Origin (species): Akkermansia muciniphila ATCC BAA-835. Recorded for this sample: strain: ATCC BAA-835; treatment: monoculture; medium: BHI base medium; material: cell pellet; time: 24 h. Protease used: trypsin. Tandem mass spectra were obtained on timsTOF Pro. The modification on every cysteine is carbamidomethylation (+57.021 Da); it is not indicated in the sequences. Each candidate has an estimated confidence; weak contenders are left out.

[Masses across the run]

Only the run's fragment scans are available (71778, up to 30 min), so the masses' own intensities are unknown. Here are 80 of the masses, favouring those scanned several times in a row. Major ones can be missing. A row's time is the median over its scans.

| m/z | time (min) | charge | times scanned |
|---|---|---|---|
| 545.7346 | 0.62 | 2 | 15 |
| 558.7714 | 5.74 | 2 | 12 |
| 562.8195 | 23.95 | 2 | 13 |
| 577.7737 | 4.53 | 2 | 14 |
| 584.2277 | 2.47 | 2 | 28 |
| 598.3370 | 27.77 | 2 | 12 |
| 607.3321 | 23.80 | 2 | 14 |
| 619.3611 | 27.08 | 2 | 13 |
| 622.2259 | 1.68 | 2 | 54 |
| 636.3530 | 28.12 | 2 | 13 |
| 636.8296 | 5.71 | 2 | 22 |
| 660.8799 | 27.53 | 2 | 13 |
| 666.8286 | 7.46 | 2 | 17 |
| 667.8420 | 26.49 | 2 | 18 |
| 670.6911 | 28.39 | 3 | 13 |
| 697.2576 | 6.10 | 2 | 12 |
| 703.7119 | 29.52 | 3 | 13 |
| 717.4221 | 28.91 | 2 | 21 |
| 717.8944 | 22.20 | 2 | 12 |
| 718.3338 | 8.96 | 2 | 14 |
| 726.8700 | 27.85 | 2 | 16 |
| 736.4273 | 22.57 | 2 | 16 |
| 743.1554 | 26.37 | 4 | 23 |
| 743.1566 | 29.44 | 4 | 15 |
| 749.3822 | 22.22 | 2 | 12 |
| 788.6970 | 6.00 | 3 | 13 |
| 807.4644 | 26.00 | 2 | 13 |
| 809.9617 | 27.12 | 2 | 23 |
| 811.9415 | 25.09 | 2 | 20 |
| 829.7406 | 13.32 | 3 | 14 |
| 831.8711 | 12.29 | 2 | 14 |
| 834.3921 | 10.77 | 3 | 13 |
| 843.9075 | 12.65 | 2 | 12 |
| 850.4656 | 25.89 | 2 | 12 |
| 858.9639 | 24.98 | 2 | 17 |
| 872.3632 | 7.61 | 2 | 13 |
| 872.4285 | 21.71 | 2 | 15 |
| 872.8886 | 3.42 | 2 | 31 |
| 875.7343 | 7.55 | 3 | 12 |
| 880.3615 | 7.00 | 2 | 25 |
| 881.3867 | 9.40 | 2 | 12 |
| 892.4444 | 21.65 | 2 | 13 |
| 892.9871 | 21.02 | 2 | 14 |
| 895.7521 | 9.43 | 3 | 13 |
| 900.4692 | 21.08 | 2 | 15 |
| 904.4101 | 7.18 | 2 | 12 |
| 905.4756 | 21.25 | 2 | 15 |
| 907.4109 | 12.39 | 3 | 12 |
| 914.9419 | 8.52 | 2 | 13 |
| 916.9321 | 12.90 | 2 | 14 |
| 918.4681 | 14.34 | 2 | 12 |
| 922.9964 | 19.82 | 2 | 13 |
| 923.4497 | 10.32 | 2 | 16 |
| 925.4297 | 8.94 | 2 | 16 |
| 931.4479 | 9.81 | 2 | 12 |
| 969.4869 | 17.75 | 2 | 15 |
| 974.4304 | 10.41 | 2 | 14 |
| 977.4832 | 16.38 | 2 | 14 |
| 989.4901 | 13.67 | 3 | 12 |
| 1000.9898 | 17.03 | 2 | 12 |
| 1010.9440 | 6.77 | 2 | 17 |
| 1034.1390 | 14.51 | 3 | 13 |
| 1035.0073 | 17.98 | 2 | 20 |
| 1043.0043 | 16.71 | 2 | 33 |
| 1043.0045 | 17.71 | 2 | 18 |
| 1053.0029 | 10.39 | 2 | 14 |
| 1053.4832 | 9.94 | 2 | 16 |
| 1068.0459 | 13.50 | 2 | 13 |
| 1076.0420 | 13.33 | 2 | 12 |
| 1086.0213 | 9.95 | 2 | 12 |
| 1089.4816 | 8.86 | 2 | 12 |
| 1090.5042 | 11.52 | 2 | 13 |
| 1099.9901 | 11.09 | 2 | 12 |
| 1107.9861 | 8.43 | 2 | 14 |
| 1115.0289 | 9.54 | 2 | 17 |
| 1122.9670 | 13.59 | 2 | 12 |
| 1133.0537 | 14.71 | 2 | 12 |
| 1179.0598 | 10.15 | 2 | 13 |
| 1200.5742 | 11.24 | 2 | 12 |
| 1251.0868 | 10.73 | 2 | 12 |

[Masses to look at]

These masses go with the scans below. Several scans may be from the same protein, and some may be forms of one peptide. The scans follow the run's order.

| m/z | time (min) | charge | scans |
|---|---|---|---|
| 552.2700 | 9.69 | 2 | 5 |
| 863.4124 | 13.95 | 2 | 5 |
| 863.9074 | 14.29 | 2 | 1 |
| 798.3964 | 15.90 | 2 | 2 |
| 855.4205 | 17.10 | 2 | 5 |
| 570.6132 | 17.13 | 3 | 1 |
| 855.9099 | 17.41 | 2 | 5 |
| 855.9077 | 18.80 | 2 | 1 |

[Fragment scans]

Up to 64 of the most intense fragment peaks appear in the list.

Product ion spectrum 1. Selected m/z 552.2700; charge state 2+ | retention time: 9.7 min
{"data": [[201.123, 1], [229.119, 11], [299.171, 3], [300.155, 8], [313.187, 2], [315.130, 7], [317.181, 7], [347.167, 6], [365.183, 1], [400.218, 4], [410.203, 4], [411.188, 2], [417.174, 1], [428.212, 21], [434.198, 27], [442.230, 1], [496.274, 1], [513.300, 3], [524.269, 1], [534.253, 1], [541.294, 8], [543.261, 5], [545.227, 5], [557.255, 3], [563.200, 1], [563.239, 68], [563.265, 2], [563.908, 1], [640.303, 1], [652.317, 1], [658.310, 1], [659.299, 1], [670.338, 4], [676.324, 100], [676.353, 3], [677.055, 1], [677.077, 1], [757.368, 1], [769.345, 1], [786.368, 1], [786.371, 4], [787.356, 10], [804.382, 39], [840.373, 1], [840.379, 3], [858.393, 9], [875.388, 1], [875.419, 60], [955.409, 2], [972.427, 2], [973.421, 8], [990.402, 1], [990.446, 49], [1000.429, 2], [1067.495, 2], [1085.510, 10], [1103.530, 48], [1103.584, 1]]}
Best match: IDAQLESGDR
Estimated confidence: 0.99
Protein: Small ribosomal subunit protein uS19 (rpsS, B2UMT6)
Peak identities: 347.167 [y3], 434.198 [y4], 563.239 [y5], 676.324 [y6], 804.382 [y7], 875.419 [y8], 990.446 [y9], 229.119 [b2], 300.155 [b3], 428.212 [b4], 541.294 [b5], 670.338 [b6], 757.368 [b7], 417.174 [y4-17], 545.227 [y5-18], 658.310 [y6-18], 659.299 [y6-17], 786.371 [y7-18], 787.356 [y7-17], 858.393 [y8-17], 972.427 [y9-18], 973.421 [y9-17], 410.203 [b4-18], 411.188 [b4-17], 524.269 [b5-17], 201.123 [a2], 400.218 [a4], 513.300 [a5], 543.261 [precursor-18^2+], 1103.530 [precursor], 313.187 [internal AQL], 315.130 [internal DAQ], 442.230 [internal AQLE]

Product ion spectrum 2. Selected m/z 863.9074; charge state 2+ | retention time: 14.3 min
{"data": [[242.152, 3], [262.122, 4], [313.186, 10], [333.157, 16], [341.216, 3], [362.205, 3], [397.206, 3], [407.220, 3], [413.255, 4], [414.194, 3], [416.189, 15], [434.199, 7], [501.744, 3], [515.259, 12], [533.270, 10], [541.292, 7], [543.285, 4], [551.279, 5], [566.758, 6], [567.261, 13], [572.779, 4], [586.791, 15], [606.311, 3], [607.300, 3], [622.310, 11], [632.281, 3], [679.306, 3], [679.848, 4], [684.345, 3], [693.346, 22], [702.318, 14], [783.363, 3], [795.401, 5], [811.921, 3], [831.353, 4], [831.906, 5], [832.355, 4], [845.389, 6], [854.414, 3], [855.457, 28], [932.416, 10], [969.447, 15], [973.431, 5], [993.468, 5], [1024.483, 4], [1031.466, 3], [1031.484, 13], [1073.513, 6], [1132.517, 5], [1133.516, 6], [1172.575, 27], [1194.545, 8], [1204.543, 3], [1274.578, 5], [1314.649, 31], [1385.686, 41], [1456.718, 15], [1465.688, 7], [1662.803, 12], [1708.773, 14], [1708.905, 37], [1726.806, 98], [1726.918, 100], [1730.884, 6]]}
Best match: NFATVYVTEN[Deamidated]M[Oxidation]VGHK
Estimated confidence: 0.75
Protein: Small ribosomal subunit protein uS19 (rpsS, B2UMT6), if the peptide is right
Peak identities: 702.318 [y6], 831.353 [y7], 416.189 [y7^2+], 932.416 [y8], 1031.484 [y9], 1194.545 [y10], 1465.688 [y13], 262.122 [b2], 333.157 [b3], 434.199 [b4], 533.270 [b5], 795.401 [b7], 515.259 [b5-18], 679.306 [b6-17], 831.906 [precursor-64^2+], 1726.806 [precursor], 832.355 [y7 13C]

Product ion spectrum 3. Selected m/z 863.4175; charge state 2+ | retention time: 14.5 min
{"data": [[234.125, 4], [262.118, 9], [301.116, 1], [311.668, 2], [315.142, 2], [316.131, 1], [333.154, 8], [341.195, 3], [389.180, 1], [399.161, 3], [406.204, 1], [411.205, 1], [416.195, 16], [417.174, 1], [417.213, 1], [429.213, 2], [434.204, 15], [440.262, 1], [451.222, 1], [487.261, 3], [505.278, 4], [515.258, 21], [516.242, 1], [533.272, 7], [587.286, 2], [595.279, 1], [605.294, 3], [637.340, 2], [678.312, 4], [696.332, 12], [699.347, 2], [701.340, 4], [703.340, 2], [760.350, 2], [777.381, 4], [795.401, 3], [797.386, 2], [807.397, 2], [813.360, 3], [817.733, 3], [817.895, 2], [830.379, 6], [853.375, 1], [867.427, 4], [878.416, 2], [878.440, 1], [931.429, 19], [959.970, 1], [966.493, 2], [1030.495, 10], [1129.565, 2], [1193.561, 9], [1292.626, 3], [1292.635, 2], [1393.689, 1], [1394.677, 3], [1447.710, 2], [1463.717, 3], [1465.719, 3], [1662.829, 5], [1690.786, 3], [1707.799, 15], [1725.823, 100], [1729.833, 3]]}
Best match: NFATVYVTENM[Oxidation]VGHK
Estimated confidence: 0.99
Protein: Small ribosomal subunit protein uS19 (rpsS, B2UMT6)
Peak identities: 341.195 [y3], 440.262 [y4], 701.340 [y6], 830.379 [y7], 931.429 [y8], 1030.495 [y9], 1193.561 [y10], 1292.626 [y11], 1393.689 [y12], 262.118 [b2], 333.154 [b3], 434.204 [b4], 533.272 [b5], 696.332 [b6], 795.401 [b7], 637.340 [y6-64], 813.360 [y7-17], 867.427 [y8-64], 966.493 [y9-64], 1129.565 [y10-64], 797.386 [y14-18^2+], 315.142 [b3-18], 316.131 [b3-17], 416.195 [b4-18], 417.174 [b4-17], 515.258 [b5-18], 516.242 [b5-17], 777.381 [b7-18], 878.440 [b8-18], 234.125 [a2], 505.278 [a5], 1725.823 [precursor]

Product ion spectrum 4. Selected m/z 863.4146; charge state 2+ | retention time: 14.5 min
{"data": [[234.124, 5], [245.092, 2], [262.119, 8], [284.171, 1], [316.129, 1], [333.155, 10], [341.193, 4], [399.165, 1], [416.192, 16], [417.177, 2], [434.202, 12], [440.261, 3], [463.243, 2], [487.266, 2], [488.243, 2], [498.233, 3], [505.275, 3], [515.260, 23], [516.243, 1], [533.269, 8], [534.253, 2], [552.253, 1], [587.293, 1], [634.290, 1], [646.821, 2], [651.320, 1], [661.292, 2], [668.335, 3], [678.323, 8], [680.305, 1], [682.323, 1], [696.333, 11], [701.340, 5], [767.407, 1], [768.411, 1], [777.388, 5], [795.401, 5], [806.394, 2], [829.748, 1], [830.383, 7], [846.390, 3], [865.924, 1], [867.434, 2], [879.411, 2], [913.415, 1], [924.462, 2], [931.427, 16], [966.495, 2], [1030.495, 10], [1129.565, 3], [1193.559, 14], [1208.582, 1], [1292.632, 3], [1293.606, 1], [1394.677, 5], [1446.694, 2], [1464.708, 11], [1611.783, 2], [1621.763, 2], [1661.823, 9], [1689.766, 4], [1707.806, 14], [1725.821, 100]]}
The same precursor as scan 3 and at about the same time. Recurring here: scan 3's y3, y4, y6, y7, y8, y9, y10 and y11.
Best match: NFATVYVTENM[Oxidation]VGHK
Estimated confidence: 0.99
Protein: Small ribosomal subunit protein uS19 (rpsS, B2UMT6)
Peak identities: 284.171 [y2], 341.193 [y3], 440.261 [y4], 587.293 [y5], 701.340 [y6], 830.383 [y7], 931.427 [y8], 1030.495 [y9], 1193.559 [y10], 1292.632 [y11], 646.821 [y11^2+], 1464.708 [y13], 1611.783 [y14], 806.394 [y14^2+], 262.119 [b2], 333.155 [b3], 434.202 [b4], 533.269 [b5], 696.333 [b6], 795.401 [b7], 867.434 [y8-64], 913.415 [y8-18], 966.495 [y9-64], 1129.565 [y10-64], 1446.694 [y13-18], 245.092 [b2-17], 316.129 [b3-17], 416.192 [b4-18], 417.177 [b4-17], 515.260 [b5-18], 516.243 [b5-17], 678.323 [b6-18], 777.388 [b7-18], 234.124 [a2], 505.275 [a5], 668.335 [a6], 767.407 [a7], 1725.821 [precursor]

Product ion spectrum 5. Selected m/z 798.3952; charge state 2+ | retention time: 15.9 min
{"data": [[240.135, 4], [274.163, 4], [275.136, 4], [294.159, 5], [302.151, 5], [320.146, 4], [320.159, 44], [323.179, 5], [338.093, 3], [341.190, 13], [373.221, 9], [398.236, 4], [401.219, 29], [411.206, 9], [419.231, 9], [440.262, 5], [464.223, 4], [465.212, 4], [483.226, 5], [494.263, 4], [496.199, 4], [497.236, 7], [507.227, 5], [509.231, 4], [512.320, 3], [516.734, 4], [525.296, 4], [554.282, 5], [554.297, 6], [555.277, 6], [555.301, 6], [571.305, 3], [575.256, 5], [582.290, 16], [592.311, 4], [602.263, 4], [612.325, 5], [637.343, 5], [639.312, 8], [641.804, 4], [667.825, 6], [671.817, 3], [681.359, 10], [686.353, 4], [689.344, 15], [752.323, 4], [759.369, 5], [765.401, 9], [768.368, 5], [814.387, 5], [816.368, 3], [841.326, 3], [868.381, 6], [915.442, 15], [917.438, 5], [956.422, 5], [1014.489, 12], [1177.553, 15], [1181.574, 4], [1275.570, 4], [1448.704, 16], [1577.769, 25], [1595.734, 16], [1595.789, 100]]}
Compared with scan 4, the neutral mass is about 130.04 Da lighter. Recurring here: scan 4's y3 and y4. Shifted by that mass: that scan's y6 to 571.305 (y5 here).
Best match: FATVYVTENMVGHK
Estimated confidence: 0.99
Protein: Small ribosomal subunit protein uS19 (rpsS, B2UMT6)
Peak identities: 341.190 [y3], 440.262 [y4], 571.305 [y5], 814.387 [y7], 915.442 [y8], 1014.489 [y9], 1177.553 [y10], 689.344 [y12^2+], 1448.704 [y13], 320.159 [b3], 419.231 [b4], 582.290 [b5], 681.359 [b6], 554.282 [y5-17], 302.151 [b3-18], 401.219 [b4-18], 554.297 [a5], 1595.789 [precursor]

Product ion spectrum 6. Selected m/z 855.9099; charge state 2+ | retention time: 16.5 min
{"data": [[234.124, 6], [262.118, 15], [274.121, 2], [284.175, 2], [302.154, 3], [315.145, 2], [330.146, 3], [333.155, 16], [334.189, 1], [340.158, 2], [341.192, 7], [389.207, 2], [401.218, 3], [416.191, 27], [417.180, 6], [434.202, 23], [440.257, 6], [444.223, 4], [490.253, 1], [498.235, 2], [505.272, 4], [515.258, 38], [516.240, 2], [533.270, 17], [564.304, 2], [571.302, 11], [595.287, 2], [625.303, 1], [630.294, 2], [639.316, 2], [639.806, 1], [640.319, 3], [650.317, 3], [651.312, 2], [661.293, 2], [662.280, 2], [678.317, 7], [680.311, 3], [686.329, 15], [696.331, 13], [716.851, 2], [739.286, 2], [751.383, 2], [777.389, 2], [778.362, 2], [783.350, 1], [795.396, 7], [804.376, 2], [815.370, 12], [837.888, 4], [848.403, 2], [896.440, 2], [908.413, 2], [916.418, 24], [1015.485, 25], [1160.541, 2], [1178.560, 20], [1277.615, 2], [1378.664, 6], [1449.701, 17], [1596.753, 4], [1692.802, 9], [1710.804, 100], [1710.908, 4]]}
Relative to scan 4, the neutral mass is about 15.01 Da lighter. The peaks in common include that scan's b3, b4, b5, b6, b7, y2, y3 and y4. Moved by the same mass: scan 4's y6 to 686.329, y7 to 815.370, y8 to 916.418, y9 to 1015.485, y10 to 1178.560.
Best match: NFATVYVTEN[Deamidated]MVGHK
Estimated confidence: 0.99
Protein: Small ribosomal subunit protein uS19 (rpsS, B2UMT6)
Peak identities: 284.175 [y2], 341.192 [y3], 440.257 [y4], 571.302 [y5], 686.329 [y6], 815.370 [y7], 916.418 [y8], 1015.485 [y9], 1178.560 [y10], 1277.615 [y11], 639.316 [y11^2+], 1378.664 [y12], 1449.701 [y13], 1596.753 [y14], 262.118 [b2], 333.155 [b3], 434.202 [b4], 533.270 [b5], 696.331 [b6], 795.396 [b7], 896.440 [b8], 1160.541 [y10-18], 315.145 [b3-18], 416.191 [b4-18], 417.180 [b4-17], 515.258 [b5-18], 516.240 [b5-17], 678.317 [b6-18], 777.389 [b7-18], 234.124 [a2], 505.272 [a5], 1710.804 [precursor]

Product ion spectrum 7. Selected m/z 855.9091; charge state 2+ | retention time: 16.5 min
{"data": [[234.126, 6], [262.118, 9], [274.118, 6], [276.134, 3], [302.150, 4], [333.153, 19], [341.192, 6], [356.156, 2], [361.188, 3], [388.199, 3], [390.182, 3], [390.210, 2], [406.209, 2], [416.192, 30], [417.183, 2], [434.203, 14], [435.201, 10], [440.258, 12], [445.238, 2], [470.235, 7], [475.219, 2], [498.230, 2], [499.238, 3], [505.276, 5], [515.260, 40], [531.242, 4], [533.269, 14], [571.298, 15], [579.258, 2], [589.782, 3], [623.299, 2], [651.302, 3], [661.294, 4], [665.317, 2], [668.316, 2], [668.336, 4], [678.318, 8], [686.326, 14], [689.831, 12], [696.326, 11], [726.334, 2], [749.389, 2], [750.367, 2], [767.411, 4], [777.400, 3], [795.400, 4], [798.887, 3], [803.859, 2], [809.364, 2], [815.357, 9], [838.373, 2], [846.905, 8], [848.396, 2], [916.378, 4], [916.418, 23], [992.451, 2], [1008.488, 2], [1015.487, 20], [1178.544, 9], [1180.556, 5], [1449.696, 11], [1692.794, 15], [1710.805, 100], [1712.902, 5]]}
The same precursor as scan 6 and at about the same time. The peaks in common include scan 6's y4, y5, y6, y7, y8, y9, y10 and y13.
Best match: NFATVYVTEN[Deamidated]MVGHK
Estimated confidence: 0.99
Protein: Small ribosomal subunit protein uS19 (rpsS, B2UMT6)
Peak identities: 341.192 [y3], 440.258 [y4], 571.298 [y5], 686.326 [y6], 815.357 [y7], 916.418 [y8], 1015.487 [y9], 1178.544 [y10], 589.782 [y10^2+], 689.831 [y12^2+], 1449.696 [y13], 798.887 [y14^2+], 262.118 [b2], 333.153 [b3], 434.203 [b4], 533.269 [b5], 696.326 [b6], 795.400 [b7], 499.238 [y9-18^2+], 416.192 [b4-18], 515.260 [b5-18], 678.318 [b6-18], 777.400 [b7-18], 234.126 [a2], 406.209 [a4], 505.276 [a5], 668.336 [a6], 846.905 [precursor-18^2+], 1710.805 [precursor]

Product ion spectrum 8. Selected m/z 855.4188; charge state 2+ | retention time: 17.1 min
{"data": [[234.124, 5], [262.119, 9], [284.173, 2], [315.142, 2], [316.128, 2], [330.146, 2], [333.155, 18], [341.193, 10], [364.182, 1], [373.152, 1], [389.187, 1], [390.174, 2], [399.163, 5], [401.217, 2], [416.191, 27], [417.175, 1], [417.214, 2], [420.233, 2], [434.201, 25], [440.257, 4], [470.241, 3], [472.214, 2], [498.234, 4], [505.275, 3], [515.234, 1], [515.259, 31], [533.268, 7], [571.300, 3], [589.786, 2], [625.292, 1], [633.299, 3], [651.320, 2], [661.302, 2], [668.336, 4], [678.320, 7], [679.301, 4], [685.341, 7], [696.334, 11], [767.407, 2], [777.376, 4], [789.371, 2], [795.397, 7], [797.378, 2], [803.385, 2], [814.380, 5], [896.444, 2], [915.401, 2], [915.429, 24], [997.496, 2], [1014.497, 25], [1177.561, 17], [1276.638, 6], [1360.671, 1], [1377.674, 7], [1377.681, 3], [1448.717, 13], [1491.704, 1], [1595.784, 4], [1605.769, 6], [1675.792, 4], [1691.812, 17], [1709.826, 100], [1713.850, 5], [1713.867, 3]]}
Compared with scan 7, this peptide measures about 0.98 Da lighter. Recurring here: that scan's b3, b4, b5, b6, b7, y3, y4 and y5. Moved by the same mass: that scan's y6 to 685.341, y7 to 814.380, y8 to 915.429, y9 to 1014.497, y10 to 1177.561.
Best match: NFATVYVTENMVGHK
Estimated confidence: 0.99
Protein: Small ribosomal subunit protein uS19 (rpsS, B2UMT6)
Peak identities: 284.173 [y2], 341.193 [y3], 440.257 [y4], 571.300 [y5], 685.341 [y6], 814.380 [y7], 915.429 [y8], 1014.497 [y9], 1177.561 [y10], 1276.638 [y11], 1377.681 [y12], 1448.717 [y13], 1595.784 [y14], 262.119 [b2], 333.155 [b3], 434.201 [b4], 533.268 [b5], 696.334 [b6], 795.397 [b7], 896.444 [b8], 1360.671 [y12-17], 315.142 [b3-18], 316.128 [b3-17], 416.191 [b4-18], 417.175 [b4-17], 515.259 [b5-18], 678.320 [b6-18], 679.301 [b6-17], 234.124 [a2], 505.275 [a5], 668.336 [a6], 767.407 [a7], 1709.826 [precursor], 364.182 [internal TVY]

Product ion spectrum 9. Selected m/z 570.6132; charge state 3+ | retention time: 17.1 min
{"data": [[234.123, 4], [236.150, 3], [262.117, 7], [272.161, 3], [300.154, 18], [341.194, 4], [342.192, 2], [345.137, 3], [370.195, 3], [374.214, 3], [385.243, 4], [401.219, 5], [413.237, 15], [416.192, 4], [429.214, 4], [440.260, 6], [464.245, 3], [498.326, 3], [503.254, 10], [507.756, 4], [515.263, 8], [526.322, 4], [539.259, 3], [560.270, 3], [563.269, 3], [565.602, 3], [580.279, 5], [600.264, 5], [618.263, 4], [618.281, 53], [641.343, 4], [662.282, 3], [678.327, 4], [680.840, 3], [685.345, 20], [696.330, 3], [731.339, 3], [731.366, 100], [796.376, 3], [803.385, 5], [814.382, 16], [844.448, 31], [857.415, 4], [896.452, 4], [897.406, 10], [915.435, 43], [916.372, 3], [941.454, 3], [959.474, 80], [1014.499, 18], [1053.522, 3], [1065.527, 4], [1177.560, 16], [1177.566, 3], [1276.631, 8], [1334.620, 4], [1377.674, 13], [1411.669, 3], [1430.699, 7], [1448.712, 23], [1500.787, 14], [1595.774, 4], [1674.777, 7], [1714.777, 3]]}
The same neutral mass as scan 8, in a different charge state and at about the same time. The peaks in common include scan 8's y7, y8, y9, y10, y11, y12, y13 and y14.
Best match: NFATVYVTENMVGHK
Estimated confidence: 0.99
Protein: Small ribosomal subunit protein uS19 (rpsS, B2UMT6)
Peak identities: 341.194 [y3], 440.260 [y4], 685.345 [y6], 814.382 [y7], 915.435 [y8], 1014.499 [y9], 507.756 [y9^2+], 1177.566 [y10], 1276.631 [y11], 1377.674 [y12], 1448.712 [y13], 1595.774 [y14], 262.117 [b2], 696.330 [b6], 896.452 [b8], 796.376 [y7-18], 580.279 [y10-18^2+], 680.840 [y12-17^2+], 1430.699 [y13-18], 416.192 [b4-18], 515.263 [b5-18], 678.327 [b6-18], 234.123 [a2], 272.161 [internal ATV], 345.137 [internal TEN]

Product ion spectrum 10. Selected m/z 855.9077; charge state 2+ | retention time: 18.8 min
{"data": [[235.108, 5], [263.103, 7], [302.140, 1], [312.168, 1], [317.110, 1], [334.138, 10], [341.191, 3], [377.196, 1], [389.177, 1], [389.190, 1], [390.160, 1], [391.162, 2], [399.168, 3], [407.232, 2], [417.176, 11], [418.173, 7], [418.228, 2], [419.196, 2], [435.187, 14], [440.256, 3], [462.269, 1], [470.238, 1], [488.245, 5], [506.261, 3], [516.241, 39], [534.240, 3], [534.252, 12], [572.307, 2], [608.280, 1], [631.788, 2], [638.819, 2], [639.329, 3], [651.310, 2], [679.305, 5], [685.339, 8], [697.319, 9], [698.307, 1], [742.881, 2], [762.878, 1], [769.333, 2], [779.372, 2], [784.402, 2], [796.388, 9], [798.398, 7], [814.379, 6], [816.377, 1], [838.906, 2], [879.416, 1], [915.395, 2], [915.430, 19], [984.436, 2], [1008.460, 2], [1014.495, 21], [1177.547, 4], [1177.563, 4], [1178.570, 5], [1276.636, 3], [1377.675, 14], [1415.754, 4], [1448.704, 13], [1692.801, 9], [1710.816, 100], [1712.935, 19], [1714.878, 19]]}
Compared with scan 8, this peptide measures about 0.98 Da heavier. Recurring here: scan 8's y6, y7, y8, y9, y10, y11, y12 and y13. Moved by the same mass: that scan's b2 to 263.103, b3 to 334.138, b4 to 435.187, b5 to 534.252, b6 to 697.319.
Best match: N[Deamidated]FATVYVTENMVGHK
Estimated confidence: 0.99
Protein: Small ribosomal subunit protein uS19 (rpsS, B2UMT6)
Peak identities: 341.191 [y3], 440.256 [y4], 685.339 [y6], 814.379 [y7], 915.430 [y8], 1014.495 [y9], 1177.563 [y10], 1276.636 [y11], 638.819 [y11^2+], 1377.675 [y12], 1448.704 [y13], 798.398 [y14^2+], 263.103 [b2], 334.138 [b3], 435.187 [b4], 534.252 [b5], 697.319 [b6], 796.388 [b7], 317.110 [b3-17], 417.176 [b4-18], 516.241 [b5-18], 679.305 [b6-18], 779.372 [b7-17], 879.416 [b8-18], 1008.460 [b9-18], 235.108 [a2], 506.261 [a5], 1710.816 [precursor], 1178.570 [y10 13C]

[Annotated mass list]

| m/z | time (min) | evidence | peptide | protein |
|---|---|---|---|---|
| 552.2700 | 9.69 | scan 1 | IDAQLESGDR | rpsS |
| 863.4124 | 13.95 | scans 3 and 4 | NFATVYVTENM[Oxidation]VGHK | rpsS |
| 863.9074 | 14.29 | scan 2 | NFATVYVTEN[Deamidated]M[Oxidation]VGHK (uncertain) | rpsS, if the peptide is right |
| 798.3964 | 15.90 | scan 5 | FATVYVTENMVGHK | rpsS |
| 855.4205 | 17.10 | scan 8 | NFATVYVTENMVGHK | rpsS |
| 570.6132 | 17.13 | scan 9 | NFATVYVTENMVGHK | rpsS |
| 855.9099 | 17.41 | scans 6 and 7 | NFATVYVTEN[Deamidated]MVGHK | rpsS |
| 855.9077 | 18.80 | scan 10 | N[Deamidated]FATVYVTENMVGHK | rpsS |

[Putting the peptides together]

- Scans 1, 3, 4, 5, 6, 7, 8, 9 and 10: 3 peptides of Small ribosomal subunit protein uS19 (rpsS, B2UMT6). These scans cover residues 19-28 and 56-70 of its 89 residues. Scan 2 may belong here too.